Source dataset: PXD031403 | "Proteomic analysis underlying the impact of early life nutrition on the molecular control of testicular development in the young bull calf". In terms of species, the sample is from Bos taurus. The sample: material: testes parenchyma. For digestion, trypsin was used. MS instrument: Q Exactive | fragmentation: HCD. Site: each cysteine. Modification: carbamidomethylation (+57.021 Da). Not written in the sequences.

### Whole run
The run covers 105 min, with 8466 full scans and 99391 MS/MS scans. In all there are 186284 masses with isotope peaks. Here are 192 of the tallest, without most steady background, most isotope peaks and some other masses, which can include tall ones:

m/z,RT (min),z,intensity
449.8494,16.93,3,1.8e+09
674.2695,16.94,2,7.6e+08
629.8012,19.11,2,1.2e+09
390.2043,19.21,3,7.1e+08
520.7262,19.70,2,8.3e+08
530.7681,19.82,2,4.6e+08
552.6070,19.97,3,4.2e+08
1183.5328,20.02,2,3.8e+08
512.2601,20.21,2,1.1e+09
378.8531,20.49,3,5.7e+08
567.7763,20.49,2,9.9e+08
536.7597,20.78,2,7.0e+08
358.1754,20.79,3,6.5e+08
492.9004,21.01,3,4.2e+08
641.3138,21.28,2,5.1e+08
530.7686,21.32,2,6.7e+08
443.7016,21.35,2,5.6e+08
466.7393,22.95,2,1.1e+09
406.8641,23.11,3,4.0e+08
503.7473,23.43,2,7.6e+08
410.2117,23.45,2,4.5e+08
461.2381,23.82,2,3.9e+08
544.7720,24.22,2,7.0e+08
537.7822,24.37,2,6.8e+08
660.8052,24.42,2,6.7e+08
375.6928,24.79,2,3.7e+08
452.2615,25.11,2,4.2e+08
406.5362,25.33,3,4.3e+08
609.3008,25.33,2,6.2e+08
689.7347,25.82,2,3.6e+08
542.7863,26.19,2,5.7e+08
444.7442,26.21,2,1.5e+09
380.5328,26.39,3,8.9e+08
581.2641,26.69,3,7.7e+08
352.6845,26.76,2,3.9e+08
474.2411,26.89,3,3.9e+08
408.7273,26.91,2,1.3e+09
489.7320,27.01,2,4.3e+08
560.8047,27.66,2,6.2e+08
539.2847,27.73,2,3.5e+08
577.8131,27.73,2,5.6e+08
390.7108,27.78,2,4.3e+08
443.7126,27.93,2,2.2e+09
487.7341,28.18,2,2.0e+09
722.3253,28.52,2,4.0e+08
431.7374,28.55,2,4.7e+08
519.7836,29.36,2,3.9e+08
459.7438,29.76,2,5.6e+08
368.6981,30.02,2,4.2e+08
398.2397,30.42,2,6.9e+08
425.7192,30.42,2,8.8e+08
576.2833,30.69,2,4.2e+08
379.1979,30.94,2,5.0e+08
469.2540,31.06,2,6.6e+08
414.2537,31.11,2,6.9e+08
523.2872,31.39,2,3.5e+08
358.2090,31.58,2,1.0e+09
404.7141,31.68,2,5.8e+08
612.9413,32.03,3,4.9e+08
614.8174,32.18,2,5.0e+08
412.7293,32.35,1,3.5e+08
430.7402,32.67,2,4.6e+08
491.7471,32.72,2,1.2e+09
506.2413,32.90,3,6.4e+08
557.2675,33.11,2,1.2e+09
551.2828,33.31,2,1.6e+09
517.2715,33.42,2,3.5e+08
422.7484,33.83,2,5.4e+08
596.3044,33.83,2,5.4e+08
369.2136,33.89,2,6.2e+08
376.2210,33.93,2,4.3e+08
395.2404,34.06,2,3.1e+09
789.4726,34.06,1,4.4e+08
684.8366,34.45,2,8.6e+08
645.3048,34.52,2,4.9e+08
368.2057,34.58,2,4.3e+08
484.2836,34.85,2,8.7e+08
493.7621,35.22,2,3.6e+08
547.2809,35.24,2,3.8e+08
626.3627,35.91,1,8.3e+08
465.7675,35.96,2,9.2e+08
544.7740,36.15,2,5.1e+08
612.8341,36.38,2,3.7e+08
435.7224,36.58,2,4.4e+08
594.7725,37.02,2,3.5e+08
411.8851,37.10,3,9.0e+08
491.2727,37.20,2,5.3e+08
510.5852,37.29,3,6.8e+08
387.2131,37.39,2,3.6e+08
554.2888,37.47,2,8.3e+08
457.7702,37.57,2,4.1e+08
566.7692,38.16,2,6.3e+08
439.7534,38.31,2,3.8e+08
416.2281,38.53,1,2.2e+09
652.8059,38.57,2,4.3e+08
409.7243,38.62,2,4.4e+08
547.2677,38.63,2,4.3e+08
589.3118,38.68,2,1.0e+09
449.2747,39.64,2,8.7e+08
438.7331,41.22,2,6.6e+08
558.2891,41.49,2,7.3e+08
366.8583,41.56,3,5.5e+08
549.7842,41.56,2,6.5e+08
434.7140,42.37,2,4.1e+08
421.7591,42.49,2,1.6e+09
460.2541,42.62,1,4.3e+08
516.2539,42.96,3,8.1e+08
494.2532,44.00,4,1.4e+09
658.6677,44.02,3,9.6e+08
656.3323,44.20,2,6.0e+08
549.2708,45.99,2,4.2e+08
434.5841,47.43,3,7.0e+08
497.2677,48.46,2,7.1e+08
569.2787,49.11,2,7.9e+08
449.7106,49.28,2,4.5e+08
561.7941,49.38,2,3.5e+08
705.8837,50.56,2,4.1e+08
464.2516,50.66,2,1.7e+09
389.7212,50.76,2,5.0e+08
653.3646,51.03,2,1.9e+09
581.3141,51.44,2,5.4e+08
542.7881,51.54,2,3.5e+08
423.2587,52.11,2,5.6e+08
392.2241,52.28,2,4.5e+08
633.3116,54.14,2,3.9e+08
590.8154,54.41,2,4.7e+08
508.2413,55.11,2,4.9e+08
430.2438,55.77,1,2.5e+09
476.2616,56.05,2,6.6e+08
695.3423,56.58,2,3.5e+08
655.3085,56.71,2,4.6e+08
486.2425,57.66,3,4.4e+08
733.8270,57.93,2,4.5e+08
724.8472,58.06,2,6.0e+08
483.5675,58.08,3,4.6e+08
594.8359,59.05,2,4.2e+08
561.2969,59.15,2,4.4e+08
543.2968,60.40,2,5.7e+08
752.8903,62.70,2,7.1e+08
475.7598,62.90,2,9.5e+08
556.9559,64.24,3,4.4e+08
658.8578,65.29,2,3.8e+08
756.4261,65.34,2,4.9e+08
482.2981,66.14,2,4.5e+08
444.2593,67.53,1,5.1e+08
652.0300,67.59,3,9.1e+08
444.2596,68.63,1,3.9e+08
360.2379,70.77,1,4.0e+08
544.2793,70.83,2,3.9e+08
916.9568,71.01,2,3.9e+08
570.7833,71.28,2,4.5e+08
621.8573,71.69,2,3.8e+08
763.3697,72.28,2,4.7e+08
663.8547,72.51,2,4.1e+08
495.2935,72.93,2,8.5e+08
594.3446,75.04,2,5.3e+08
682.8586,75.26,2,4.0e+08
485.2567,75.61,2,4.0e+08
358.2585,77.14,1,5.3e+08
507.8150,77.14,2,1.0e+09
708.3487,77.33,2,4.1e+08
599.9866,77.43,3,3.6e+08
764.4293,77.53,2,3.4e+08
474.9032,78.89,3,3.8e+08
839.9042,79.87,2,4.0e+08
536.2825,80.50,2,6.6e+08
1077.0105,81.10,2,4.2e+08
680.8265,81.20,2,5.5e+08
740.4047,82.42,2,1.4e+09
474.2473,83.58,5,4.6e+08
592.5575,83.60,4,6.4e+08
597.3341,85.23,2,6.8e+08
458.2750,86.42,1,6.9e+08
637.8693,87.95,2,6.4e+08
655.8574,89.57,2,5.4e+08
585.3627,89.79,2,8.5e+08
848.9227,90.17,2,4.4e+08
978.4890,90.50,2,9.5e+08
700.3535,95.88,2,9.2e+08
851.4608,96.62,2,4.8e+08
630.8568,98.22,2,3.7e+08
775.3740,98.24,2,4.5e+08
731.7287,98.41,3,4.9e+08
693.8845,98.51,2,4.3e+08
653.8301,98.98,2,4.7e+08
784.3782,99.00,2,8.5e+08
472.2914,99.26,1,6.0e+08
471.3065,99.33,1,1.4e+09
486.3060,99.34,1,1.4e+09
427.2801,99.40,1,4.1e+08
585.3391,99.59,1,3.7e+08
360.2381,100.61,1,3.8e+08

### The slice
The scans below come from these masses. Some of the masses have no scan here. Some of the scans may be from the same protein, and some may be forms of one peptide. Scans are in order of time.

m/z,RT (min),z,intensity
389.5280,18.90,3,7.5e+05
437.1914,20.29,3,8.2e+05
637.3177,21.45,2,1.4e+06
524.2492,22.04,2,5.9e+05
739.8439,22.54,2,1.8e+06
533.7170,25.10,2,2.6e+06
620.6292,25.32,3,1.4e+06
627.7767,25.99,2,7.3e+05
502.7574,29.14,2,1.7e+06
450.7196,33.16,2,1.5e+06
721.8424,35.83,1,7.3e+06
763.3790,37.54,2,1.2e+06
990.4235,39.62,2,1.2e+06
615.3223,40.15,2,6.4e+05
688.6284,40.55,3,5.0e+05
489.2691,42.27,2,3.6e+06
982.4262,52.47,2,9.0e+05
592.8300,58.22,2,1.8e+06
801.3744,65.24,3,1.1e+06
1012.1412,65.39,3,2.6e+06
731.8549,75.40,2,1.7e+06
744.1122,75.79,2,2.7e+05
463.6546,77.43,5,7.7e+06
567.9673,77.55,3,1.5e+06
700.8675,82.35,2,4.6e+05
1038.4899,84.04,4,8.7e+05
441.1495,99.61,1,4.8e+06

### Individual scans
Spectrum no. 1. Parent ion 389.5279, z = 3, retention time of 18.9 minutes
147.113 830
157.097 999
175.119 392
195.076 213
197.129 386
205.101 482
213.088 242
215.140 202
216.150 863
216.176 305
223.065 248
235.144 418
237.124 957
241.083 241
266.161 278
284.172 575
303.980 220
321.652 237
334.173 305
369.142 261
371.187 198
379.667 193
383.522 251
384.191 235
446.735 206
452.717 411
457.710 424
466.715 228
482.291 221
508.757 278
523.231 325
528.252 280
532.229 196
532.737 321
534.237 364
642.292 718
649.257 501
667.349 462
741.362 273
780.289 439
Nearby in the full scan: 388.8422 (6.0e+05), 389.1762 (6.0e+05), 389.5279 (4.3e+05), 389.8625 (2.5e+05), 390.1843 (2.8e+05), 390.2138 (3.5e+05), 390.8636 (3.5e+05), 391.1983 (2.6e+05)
Assignments:
- 147.11: y1 +K
- 667.35: y5
- 334.17: y5++
- 241.08: b2-NH3
- 369.14: b3-H2O
- 383.52: precursor-H2O+++
Possible identities:
1. QEEIDNYKK, 25%

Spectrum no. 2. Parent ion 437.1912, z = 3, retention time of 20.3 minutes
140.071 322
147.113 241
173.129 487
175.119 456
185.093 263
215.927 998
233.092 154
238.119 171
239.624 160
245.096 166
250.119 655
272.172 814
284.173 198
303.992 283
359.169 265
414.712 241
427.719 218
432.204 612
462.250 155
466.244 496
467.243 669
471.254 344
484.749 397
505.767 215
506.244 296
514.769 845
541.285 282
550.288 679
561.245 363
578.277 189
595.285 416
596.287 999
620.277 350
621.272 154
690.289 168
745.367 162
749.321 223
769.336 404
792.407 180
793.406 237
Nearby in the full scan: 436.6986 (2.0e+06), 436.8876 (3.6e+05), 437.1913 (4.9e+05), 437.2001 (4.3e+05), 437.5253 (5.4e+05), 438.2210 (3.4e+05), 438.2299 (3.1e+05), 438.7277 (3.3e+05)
Assignments:
- 175.12: y1 +R
- 272.17: y2 +P
- 432.20: y3 +C
- 561.25: y4 +E
- 690.29: y5 +E
- 359.17: b3 +SRD
- 620.28: b5 +FN
- 749.32: b6 +E
Possible identities:
1. SRDFNEECPR, 99%

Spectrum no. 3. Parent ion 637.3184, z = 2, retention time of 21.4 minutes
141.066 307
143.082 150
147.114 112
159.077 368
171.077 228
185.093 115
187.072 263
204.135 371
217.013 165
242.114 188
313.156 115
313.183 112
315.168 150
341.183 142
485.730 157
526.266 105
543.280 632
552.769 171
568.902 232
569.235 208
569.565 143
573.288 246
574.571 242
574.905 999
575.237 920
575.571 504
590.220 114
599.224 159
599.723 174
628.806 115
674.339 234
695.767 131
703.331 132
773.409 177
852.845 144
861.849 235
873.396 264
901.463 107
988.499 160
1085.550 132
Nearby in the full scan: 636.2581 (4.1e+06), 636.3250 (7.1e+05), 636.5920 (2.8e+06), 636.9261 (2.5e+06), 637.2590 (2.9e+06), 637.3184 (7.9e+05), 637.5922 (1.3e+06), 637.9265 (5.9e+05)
Assignments:
- 147.11: y1 +K
- 573.29: y5
- 674.34: y6 +T
- 773.41: y7 +V
- 901.46: y8 +Q
- 988.50: y9 +S
- 1085.55: y10 +P
- 543.28: y10++
- 171.08: b2-H2O
- 628.81: precursor-NH3++
- 315.17: int(SQV)
Possible identities:
1. STPSQVTPAEEK, 99%

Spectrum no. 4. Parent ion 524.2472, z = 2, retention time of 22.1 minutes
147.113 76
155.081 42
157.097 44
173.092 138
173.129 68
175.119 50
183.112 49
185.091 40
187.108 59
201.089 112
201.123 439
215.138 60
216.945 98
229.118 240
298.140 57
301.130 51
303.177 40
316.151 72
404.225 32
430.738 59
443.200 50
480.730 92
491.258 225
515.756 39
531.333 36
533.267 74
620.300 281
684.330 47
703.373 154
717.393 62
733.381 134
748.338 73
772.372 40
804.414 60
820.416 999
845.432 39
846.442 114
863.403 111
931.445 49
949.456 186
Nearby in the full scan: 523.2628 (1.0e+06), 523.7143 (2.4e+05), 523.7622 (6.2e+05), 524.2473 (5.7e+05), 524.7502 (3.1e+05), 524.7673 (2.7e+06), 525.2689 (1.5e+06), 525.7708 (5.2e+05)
Assignments:
- 175.12: y1 +R
- 303.18: y2 +Q
- 533.27: y4 +TE
- 703.37: y6 +GL
- 863.40: y7 +C
- 480.73: y8++ +P
- 185.09: b2 +SP
- 157.10: a2
Possible identities:
1. SPCGLTEQR, 90%
Looks chimeric with: VESLESQTR, charge 2, m/z 524.77; its peaks: b2 229.12, b3 316.15, y3 404.23, y4 491.26, y5 620.30, y6 733.38, y7 820.42, y8 949.46

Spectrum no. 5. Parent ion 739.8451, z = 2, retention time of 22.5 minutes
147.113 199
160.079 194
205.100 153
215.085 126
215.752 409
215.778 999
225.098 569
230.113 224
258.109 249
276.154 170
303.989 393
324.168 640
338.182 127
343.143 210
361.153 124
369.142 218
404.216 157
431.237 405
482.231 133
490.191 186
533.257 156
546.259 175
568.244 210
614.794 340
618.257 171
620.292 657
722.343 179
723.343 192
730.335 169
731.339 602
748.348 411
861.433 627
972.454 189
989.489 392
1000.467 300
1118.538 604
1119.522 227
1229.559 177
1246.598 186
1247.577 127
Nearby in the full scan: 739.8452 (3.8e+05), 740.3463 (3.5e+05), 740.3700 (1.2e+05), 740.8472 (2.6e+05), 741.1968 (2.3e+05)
Assignments:
- 147.11: y1 +K
- 276.15: y2 +E
- 404.22: y3 +Q
- 533.26: y4 +E
- 620.29: y5 +S
- 748.35: y6 +Q
- 861.43: y7 +L
- 989.49: y8 +Q
- 1118.54: y9 +E
- 1246.60: y10 +Q
- 361.15: b3 +MTQ
- 490.19: b4 +E
- 618.26: b5 +Q
- 731.34: b6 +L
- 730.34: y6-H2O
- 972.45: y8-NH3
- 1229.56: y10-NH3
- 614.79: y10-H2O++
- 215.09: b2-H2O
- 343.14: b3-H2O
- 205.10: a2
- 230.11: int(TQ)
- 258.11: int(QE)
Possible identities:
1. MTQEQLQSEQEK, 99%

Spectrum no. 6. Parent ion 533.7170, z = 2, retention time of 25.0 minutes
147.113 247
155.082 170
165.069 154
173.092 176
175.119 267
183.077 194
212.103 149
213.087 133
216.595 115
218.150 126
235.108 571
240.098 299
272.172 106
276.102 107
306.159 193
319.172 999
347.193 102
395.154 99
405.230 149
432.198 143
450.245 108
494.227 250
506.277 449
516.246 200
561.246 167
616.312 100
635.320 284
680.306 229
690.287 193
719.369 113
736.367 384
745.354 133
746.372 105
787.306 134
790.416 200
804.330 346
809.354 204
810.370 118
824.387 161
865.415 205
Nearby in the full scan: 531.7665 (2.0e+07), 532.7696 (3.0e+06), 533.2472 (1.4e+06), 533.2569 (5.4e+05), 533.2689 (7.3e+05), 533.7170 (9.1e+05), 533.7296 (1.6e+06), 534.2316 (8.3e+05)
Relative to scan 2, the neutral mass is about 243.13 Da lighter. Recurring here: that scan's y1, y2, y3, y4 and y5.
Assignments:
- 175.12: y1 +R
- 272.17: y2 +P
- 432.20: y3 +C
- 561.25: y4 +E
- 690.29: y5 +E
- 804.33: y6 +N
- 787.31: y6-NH3
- 235.11: a2
Possible identities:
1. DFNEECPR, 99%
Looks chimeric with: EQEWM[+15.9949]EAK, charge 2, m/z 533.73; its peaks: y1 147.11, y2 218.15, y3 347.19, y4 494.23, y5 680.31, y6 809.35

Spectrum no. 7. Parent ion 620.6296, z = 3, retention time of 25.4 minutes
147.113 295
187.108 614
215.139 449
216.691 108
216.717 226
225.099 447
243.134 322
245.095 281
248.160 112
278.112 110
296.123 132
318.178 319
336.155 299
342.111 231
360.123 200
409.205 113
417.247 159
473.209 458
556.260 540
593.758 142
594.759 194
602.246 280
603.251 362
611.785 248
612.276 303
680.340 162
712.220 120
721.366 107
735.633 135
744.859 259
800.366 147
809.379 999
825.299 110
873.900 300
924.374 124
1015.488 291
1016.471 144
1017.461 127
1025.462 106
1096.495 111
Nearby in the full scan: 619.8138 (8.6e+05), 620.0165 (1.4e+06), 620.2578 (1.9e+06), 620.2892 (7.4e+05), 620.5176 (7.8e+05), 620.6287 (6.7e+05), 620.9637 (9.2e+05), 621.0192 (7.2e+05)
Assignments:
- 680.34: y11++
- 744.86: y12++ +E
- 809.38: y13++ +E
- 873.90: y14++ +E
- 243.13: b2 +LE
- 800.37: y13-H2O++
- 215.14: a2
Possible identities:
1. LEEEEDRSQQLQAER, 90%

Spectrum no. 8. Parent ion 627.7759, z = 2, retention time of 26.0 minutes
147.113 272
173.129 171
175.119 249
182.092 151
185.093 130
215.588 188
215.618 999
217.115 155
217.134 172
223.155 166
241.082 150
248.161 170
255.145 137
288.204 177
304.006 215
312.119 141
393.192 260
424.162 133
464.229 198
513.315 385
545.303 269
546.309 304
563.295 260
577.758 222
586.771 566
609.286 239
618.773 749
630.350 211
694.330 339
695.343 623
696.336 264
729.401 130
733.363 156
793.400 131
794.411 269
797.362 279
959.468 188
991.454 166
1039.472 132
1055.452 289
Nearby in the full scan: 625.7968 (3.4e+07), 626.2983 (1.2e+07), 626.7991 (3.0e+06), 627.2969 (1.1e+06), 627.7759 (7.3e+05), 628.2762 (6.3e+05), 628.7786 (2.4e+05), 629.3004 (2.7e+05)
Assignments:
- 175.12: y1 +R
- 393.19: y3 +SM
- 464.23: y4 +A
- 563.30: y5 +V
- 797.36: y7 +SM[+15.9949]
- 1055.45: y9 +EE
- 733.36: y7-CH4SO
- 991.45: y9-CH4SO
- 182.09: b2-H2O
- 312.12: b3-NH3
- 618.77: precursor-H2O++
Possible identities:
1. QAEESM[+15.9949]VASMR, 99%

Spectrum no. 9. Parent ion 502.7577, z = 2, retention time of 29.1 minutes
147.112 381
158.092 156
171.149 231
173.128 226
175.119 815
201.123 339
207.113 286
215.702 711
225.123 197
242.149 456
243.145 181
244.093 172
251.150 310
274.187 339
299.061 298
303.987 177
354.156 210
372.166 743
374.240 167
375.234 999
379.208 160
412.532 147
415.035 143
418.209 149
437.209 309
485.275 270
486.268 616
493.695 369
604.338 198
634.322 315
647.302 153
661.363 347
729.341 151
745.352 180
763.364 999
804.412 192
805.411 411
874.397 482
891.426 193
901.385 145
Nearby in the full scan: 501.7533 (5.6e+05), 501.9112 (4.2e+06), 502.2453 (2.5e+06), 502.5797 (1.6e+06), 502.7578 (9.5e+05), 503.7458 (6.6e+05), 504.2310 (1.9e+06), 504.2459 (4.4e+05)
Assignments:
- 147.11: y1 +K
- 374.24: y4 +GAV
- 634.32: y6 +ME
- 763.36: y7 +E
- 891.43: y8 +Q
- 242.15: b2 +LQ
- 485.28: y5-H2O
- 745.35: y7-H2O
- 874.40: y8-NH3
- 437.21: y8-H2O++
- 225.12: b2-NH3
Possible identities:
1. LQEMEGAVK, 95%

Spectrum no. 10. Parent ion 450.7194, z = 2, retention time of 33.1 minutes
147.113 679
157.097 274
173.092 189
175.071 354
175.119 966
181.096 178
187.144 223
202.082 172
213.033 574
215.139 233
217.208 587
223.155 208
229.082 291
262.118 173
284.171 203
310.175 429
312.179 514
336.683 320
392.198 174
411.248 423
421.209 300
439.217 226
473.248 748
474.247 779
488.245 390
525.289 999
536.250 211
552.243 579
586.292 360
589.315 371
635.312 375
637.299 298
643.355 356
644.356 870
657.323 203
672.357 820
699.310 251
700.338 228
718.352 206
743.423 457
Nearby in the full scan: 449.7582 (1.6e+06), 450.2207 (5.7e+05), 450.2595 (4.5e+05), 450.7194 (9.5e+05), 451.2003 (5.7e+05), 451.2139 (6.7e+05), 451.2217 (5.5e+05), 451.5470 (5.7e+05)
Assignments:
- 175.12: y1 +R
- 312.18: y2 +H
- 411.25: y3 +V
- 525.29: y4 +N
- 672.36: y5 +F
- 336.68: y5++
- 229.08: b2 +[+42.0106]-GE
- 392.20: y6-H2O++
Possible identities:
1. [+42.0106]-GEFNVHR, 99%

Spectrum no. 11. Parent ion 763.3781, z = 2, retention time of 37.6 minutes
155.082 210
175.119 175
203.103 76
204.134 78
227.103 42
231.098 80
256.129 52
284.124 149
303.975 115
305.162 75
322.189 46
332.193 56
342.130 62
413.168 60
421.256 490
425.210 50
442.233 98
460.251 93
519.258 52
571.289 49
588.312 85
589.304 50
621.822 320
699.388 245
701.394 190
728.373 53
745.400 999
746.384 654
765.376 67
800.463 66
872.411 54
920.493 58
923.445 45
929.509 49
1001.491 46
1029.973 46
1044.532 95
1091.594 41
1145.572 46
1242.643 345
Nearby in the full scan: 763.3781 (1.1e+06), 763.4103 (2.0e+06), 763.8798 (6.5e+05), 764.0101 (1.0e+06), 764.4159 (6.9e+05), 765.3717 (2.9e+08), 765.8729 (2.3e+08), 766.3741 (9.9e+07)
Assignments:
- 204.13: y2 +GK
- 332.19: y3 +Q
- 460.25: y4 +Q
- 588.31: y5 +Q
- 701.39: y6 +L
- 800.46: y7 +V
- 929.51: y8 +E
- 1044.53: y9 +D
- 1145.57: y10 +T
- 1242.64: y11 +P
- 621.82: y11++
- 155.08: b2 +GP
- 284.12: b3 +E
- 571.29: y5-NH3
- 256.13: a3
Possible identities:
1. GPEPTDEVLQQQGK, 99%

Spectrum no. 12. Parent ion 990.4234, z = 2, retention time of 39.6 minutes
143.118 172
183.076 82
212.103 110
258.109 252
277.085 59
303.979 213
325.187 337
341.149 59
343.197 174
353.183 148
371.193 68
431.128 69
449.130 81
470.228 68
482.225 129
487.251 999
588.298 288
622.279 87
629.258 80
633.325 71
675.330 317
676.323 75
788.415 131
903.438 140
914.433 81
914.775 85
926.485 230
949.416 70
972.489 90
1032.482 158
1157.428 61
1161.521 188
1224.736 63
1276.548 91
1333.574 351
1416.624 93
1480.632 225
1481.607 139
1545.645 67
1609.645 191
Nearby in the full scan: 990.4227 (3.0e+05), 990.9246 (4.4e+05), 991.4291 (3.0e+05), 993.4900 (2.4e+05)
Assignments:
- 487.25: y4
- 588.30: y5 +T
- 675.33: y6 +S
- 788.42: y7 +L
- 903.44: y8 +D
- 1032.48: y9 +E
- 1161.52: y10 +E
- 1276.55: y11 +D
- 1333.57: y12 +G
- 1480.63: y13 +M[+15.9949]
- 1609.65: y14 +E
- 258.11: b3 +EAG
- 371.19: b4 +I
- 470.23: y4-NH3
- 1545.65: y14-CH4SO
- 183.08: b2-H2O
- 353.18: b4-H2O
- 482.23: b5-H2O
- 629.26: b6-H2O
- 343.20: a4
- 212.10: int(PN)
- 277.09: int(EM[+15.9949])
- 449.13: int(EM[+15.9949]GD)
Possible identities:
1. EAGIEM[+15.9949]GDEEDLSTPNEK, 99%

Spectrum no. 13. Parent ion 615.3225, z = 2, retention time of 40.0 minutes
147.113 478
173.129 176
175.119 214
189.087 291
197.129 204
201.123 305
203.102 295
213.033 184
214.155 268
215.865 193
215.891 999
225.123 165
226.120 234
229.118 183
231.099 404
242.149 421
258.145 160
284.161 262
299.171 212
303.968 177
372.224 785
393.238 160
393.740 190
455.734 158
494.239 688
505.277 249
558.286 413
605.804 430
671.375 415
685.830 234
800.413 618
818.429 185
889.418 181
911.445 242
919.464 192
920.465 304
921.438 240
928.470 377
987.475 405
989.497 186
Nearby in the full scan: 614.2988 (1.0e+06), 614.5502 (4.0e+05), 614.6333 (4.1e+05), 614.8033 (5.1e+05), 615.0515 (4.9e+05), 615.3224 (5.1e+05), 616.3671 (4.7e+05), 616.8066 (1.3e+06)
Assignments:
- 147.11: y1 +K
- 372.22: y3 +PQ
- 558.29: y5 +GE
- 671.38: y6 +L
- 800.41: y7 +E
- 928.47: y8 +Q
- 189.09: b2 +TS
- 258.15: y2-NH3
- 911.45: y8-NH3
- 455.73: y8-H2O++
- 284.16: b3-H2O
Possible identities:
1. TSLQELGEPQK, 99%

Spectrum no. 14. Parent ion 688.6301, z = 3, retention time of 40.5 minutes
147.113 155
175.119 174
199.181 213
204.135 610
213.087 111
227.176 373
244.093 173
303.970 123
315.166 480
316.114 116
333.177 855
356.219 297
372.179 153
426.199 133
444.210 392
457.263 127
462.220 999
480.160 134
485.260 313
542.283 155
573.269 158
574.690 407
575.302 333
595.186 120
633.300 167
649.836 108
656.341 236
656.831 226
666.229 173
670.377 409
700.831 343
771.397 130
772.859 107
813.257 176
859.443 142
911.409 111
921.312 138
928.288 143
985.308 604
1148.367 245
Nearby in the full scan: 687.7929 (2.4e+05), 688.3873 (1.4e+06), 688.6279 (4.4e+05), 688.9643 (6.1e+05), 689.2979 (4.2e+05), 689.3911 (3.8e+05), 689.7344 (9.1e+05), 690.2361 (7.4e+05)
Assignments:
- 175.12: y1 +R
- 859.44: y7
- 700.83: y12++
- 772.86: y14++ +GS
- 244.09: b2 +DQ
Possible identities:
1. DQM[+15.9949]EGSPNNSESFEHLAR, 90%

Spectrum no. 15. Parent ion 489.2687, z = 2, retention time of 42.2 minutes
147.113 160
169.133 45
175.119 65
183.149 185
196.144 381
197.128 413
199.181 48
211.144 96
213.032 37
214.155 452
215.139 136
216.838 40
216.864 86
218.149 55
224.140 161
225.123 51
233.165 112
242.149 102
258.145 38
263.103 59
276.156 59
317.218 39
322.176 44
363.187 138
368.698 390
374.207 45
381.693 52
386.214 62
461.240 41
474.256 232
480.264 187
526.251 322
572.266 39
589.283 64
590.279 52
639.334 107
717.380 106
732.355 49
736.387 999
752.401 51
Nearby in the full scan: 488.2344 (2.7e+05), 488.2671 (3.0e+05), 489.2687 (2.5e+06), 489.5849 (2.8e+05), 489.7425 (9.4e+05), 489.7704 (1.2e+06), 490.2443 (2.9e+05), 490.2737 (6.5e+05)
Assignments:
- 147.11: y1 +K
- 276.16: y2 +E
- 363.19: y3 +S
- 526.25: y4 +Y
- 639.33: y5 +I
- 736.39: y6 +P
- 368.70: y6++
- 242.15: b2 +QL
- 258.15: y2-H2O
- 224.14: b2-H2O
- 225.12: b2-NH3
- 322.18: b3-NH3
- 214.16: a2
- 480.26: precursor-H2O++
- 183.15: int(LP-CO)
- 211.14: int(LP)
- 374.21: int(PIY)
- 461.24: int(PIYS)
- 590.28: int(PIYSE)
Possible identities:
1. QLPIYSEK, 99%

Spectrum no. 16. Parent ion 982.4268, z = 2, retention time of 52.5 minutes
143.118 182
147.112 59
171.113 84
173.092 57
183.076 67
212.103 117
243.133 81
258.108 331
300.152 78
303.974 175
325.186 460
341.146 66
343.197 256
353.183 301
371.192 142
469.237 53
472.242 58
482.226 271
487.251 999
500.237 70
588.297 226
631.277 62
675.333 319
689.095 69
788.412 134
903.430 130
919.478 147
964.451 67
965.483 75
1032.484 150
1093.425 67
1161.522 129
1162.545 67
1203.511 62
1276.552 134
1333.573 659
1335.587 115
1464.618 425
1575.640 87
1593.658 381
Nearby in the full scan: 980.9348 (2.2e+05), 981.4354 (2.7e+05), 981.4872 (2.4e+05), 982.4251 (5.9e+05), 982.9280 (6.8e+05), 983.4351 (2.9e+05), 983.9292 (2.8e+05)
Relative to scan 12, the neutral mass is about 15.99 Da lighter. Recurring here: that scan's y5, y6, y7, y8, y9, y10, y11 and y12. Shifted by that mass: that scan's y13 to 1464.62, y14 to 1593.66.
Assignments:
- 147.11: y1 +K
- 487.25: y4 +PNE
- 588.30: y5 +T
- 675.33: y6 +S
- 788.41: y7 +L
- 903.43: y8 +D
- 1032.48: y9 +E
- 1161.52: y10 +E
- 1276.55: y11 +D
- 1333.57: y12 +G
- 1464.62: y13 +M
- 1593.66: y14 +E
- 258.11: b3 +EAG
- 371.19: b4 +I
- 500.24: b5 +E
- 631.28: b6 +M
- 469.24: y4-H2O
- 1575.64: y14-H2O
- 183.08: b2-H2O
- 353.18: b4-H2O
- 482.23: b5-H2O
- 173.09: a2
- 343.20: a4
- 472.24: a5
- 143.12: int(GI-CO)
- 171.11: int(GI)
- 212.10: int(PN)
- 243.13: int(IE)
- 300.15: int(GIE)
- 341.15: int(PNE)
Possible identities:
1. EAGIEMGDEEDLSTPNEK, 99%

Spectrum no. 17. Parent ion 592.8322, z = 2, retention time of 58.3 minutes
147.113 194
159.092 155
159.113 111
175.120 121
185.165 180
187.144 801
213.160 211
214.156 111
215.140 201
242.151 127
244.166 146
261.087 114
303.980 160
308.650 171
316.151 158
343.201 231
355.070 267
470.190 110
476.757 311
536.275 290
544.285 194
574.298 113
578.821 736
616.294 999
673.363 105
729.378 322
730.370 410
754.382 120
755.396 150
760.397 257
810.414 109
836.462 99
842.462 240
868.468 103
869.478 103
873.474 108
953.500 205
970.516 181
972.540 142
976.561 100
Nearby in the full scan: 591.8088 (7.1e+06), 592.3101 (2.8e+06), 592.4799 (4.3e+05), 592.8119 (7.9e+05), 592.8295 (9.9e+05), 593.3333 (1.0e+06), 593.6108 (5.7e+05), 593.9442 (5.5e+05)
Assignments:
- 147.11: y1 +K
- 616.29: y5
- 308.65: y5++
- 729.38: y6 +L
- 842.46: y7 +L
- 970.52: y8 +Q
- 215.14: b2 +TI
- 343.20: b3 +Q
- 953.50: y8-NH3
- 476.76: y8-H2O++
- 187.14: a2
- 214.16: int(IQ-CO)
- 242.15: int(IQ)
- 470.19: int(PEQD)
Possible identities:
1. TIQLLPEQDK, 99%

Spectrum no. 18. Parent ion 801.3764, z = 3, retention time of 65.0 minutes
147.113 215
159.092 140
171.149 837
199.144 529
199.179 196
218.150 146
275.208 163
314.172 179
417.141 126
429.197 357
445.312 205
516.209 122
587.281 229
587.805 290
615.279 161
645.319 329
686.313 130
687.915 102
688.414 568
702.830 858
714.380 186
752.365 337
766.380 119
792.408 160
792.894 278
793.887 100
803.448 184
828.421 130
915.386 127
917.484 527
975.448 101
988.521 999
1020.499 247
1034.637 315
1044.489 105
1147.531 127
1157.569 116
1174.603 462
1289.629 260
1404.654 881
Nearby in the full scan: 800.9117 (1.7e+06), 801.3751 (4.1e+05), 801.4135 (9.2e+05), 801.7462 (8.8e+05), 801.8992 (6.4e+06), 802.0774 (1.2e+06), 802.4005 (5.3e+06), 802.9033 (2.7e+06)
Assignments:
- 714.38: y6
- 828.42: y7 +N
- 975.45: y8 +M[+15.9949]
- 1147.53: y10 +TA
- 766.38: b7
Possible identities:
1. SHNSQLVTDCITAM[+15.9949]NPDDVLR, 90%
Looks chimeric with: VVDDWANDGWGLKK, charge 2, m/z 801.90; its peaks: y1 147.11, b2 199.14, y2 275.21, b3 314.17, b4 429.20, y4 445.31, b5 615.28, b6 686.31, y6 688.41, b8 915.39, y8 917.48, y9 988.52, y11 1289.63, y12 1404.65

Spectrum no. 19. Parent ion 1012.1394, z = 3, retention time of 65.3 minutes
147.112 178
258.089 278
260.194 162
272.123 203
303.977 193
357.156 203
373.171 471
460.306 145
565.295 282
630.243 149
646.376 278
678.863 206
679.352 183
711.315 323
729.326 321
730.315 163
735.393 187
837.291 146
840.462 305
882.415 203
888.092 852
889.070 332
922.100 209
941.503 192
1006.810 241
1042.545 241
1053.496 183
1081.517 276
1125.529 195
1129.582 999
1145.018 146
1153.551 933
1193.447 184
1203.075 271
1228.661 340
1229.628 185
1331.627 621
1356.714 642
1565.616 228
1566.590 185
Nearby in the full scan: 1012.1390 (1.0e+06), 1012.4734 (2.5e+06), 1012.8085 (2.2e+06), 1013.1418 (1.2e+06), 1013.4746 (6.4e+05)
Assignments:
- 147.11: y1 +K
- 260.19: y2 +L
- 460.31: y4 +SI
- 646.38: y6 +GE
- 840.46: y8 +GH
- 941.50: y9 +T
- 1042.55: y10 +T
- 1129.58: y11 +S
- 565.30: y11++
- 1228.66: y12 +V
- 1356.71: y14 +GA
- 678.86: y14++
- 735.39: y15++ +I
- 1081.52: y22++
- 1153.55: y24++ +GS
- 1203.08: y25++ +V
- 1331.63: y27++ +PC
- 272.12: b3 +VGD
- 373.17: b4 +T
- 630.24: b6 +PC
- 729.33: b7 +V
- 1565.62: b16
- 1145.02: y24-NH3++
- 711.32: b7-H2O
- 258.09: int(PC)
- 357.16: int(PCV)
Possible identities:
1. VGDTPCVGSGGYADNDIGAVSTTGHGESILK, 99%

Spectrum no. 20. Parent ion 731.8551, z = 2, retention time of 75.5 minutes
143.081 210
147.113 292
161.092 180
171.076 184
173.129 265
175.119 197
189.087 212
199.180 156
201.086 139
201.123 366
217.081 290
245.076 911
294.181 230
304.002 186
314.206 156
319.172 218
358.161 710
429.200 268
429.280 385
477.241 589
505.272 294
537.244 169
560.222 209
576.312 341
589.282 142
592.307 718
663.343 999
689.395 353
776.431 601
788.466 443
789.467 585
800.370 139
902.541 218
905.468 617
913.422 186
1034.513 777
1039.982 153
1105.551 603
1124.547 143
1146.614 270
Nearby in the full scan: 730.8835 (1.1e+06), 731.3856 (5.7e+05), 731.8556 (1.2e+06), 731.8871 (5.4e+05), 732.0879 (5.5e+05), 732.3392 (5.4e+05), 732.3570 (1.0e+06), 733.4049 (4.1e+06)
Assignments:
- 175.12: y1 +R
- 319.17: y3 +SG
- 505.27: y5 +SV
- 592.31: y6 +S
- 663.34: y7 +A
- 776.43: y8 +L
- 905.47: y9 +E
- 1034.51: y10 +E
- 1105.55: y11 +A
- 245.08: b2 +DE
- 358.16: b3 +L
- 429.20: b4 +A
- 800.37: b7 +EEL
- 217.08: a2
- 201.09: int(AE)
Possible identities:
1. DELAEELASSVSGR, 99%
Looks chimeric with: SDIDEIVLVGGSTR, charge 2, m/z 730.88; its peaks: y5 477.24, b5 560.22, y6 576.31, y7 689.40, y8 788.47

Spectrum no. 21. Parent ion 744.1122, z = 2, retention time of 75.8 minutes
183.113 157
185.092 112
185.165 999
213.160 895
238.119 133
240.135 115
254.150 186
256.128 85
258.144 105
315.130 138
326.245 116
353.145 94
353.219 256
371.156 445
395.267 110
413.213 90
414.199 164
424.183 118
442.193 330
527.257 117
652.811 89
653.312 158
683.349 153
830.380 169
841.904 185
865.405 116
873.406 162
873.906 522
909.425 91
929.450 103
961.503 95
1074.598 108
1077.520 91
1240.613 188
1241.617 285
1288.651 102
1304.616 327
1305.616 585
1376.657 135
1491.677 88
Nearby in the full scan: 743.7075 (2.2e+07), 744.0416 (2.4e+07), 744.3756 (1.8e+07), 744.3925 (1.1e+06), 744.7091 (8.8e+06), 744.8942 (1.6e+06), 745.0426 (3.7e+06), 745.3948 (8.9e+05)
Assignments: nothing assigned
Possible identities: unidentified

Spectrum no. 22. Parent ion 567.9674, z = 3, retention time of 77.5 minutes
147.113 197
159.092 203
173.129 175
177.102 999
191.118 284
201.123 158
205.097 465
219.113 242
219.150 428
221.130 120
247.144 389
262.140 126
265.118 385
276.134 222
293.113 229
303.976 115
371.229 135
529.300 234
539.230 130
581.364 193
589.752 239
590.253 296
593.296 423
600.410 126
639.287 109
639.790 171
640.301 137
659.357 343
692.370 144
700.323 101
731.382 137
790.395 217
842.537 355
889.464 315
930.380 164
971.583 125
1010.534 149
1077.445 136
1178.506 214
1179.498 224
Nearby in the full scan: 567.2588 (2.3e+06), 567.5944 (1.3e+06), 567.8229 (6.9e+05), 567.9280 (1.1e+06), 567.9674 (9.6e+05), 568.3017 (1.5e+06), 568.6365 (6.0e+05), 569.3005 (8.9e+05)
Assignments:
- 147.11: y1 +K
- 593.30: y5
- 692.37: y6 +V
- 371.23: b3 +KLE
- 581.36: b5 +PI
- 1010.53: b8 +WNE
- 529.30: y5-CH4SO
- 159.09: immonium W
Possible identities:
1. KLEPIWNEVGLEM[+15.9949]K, 90%
Looks chimeric with: GFAFVTFDDHDSVDK, charge 3, m/z 567.26; its peaks: b2 205.10, y2 262.14, b3 276.13, y6 700.32, y8 930.38, y9 1077.45

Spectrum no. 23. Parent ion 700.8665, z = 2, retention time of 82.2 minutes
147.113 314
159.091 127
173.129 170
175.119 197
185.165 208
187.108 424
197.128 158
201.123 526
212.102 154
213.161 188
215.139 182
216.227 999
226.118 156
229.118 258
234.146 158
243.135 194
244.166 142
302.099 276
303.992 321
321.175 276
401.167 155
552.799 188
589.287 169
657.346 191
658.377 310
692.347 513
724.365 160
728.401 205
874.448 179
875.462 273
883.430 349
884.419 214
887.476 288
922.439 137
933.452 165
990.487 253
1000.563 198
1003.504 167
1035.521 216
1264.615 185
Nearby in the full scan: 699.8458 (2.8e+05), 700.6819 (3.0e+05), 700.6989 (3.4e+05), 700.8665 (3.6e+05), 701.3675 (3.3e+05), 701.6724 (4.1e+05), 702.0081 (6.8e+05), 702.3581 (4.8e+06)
Assignments:
- 147.11: y1 +K
- 887.48: y8
- 1000.56: y9 +I
- 302.10: b3 +GDE
- 401.17: b4 +V
- 187.11: y2-NH3
- 692.35: precursor-NH3++
Possible identities:
1. GDEVIVELVENGK, 90%
Looks chimeric with: VDSHTLASSNTDFAFSLYK, charge 3, m/z 701.67; its peaks: b7 724.37, y6 728.40, y7 875.46, y8 990.49

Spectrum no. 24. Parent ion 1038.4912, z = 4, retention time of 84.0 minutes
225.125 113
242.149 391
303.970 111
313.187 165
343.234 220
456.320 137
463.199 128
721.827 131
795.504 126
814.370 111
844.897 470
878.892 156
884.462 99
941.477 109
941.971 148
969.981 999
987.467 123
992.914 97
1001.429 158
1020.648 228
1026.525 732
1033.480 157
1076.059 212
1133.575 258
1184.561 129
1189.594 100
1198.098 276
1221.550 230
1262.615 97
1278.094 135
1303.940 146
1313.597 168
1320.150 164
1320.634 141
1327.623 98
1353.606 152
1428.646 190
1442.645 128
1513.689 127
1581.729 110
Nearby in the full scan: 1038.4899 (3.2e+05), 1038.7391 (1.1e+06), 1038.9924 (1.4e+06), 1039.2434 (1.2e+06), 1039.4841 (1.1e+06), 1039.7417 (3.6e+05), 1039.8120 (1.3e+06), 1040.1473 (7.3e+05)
Assignments:
- 343.23: y3 +PVK
- 456.32: y4 +L
- 795.50: y7 +PLE
- 1020.65: y9 +PK
- 941.48: y16++
- 969.98: y17++ +G
- 1026.53: y18++ +L
- 1076.06: y19++ +V
- 1133.58: y20++ +D
- 1198.10: y21++ +E
- 1262.62: y22++ +E
- 1303.94: y34+++
- 242.15: b2 +LQ
- 313.19: b3 +A
- 1184.56: b10
- 1313.60: b11 +E
- 1442.65: b12 +E
- 721.83: b12++
- 1513.69: b13 +A
- 814.37: b14++ +N
- 878.89: b15++ +E
- 1189.59: y21-NH3++
- 225.13: b2-NH3
- 941.97: y16++ M+1
Possible identities:
1. LQAYLEEHAEEEANEEDVLGDETEEEEPKPLELPVK, 90%

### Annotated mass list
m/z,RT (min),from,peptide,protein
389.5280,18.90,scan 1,QEEIDNYKK (only a guess),"ERC1, if the peptide is right"
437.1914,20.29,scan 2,SRDFNEECPR,ILK
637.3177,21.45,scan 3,STPSQVTPAEEK,MAP1A
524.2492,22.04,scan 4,SPCGLTEQR,MAP1A
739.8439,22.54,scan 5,MTQEQLQSEQEK,ERC1
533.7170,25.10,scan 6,DFNEECPR,ILK
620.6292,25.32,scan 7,LEEEEDRSQQLQAER,MYH11
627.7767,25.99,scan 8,QAEESM[+15.9949]VASMR,ARFGAP2
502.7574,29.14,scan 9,LQEMEGAVK,MYH11
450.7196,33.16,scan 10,[+42.0106]-GEFNVHR,UTP4
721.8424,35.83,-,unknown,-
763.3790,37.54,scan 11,GPEPTDEVLQQQGK,MAP1A
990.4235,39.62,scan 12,EAGIEM[+15.9949]GDEEDLSTPNEK,DARS1
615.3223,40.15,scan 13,TSLQELGEPQK,MAP1A
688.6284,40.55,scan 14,DQM[+15.9949]EGSPNNSESFEHLAR,PRRC2C
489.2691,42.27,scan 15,QLPIYSEK,MYH11
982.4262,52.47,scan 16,EAGIEMGDEEDLSTPNEK,DARS1
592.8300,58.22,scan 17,TIQLLPEQDK,MAP1A
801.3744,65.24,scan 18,SHNSQLVTDCITAM[+15.9949]NPDDVLR,BPNT1
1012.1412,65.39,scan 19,VGDTPCVGSGGYADNDIGAVSTTGHGESILK,ASRGL1
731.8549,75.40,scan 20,DELAEELASSVSGR,MYH11
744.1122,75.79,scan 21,unknown,-
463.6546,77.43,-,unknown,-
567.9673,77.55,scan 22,KLEPIWNEVGLEM[+15.9949]K,TMX3
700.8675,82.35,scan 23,GDEVIVELVENGK,MYH11
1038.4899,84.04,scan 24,LQAYLEEHAEEEANEEDVLGDETEEEEPKPLELPVK,CIP29
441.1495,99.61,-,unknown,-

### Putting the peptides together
- Scans 2 and 6: 2 peptides of Scaffold protein ILK (ILK, Q3SWY2). These scans cover residues 232-241 of its 452 residues.
- Scans 3, 4, 11, 13 and 17: 5 peptides of Microtubule associated protein 1A (MAP1A, A0A3Q1M9Z4). These scans cover residues 1318-1327, 1355-1365, 1404-1412, 1592-1605 and 2968-2979 of its 3122 residues.
- Scans 7, 9, 15, 20 and 23: 5 peptides of Myosin-11 (MYH11, A0A3Q1LWN6). These scans cover residues 55-67, 130-137, 938-952, 1718-1731 and 1808-1816 of its 1979 residues.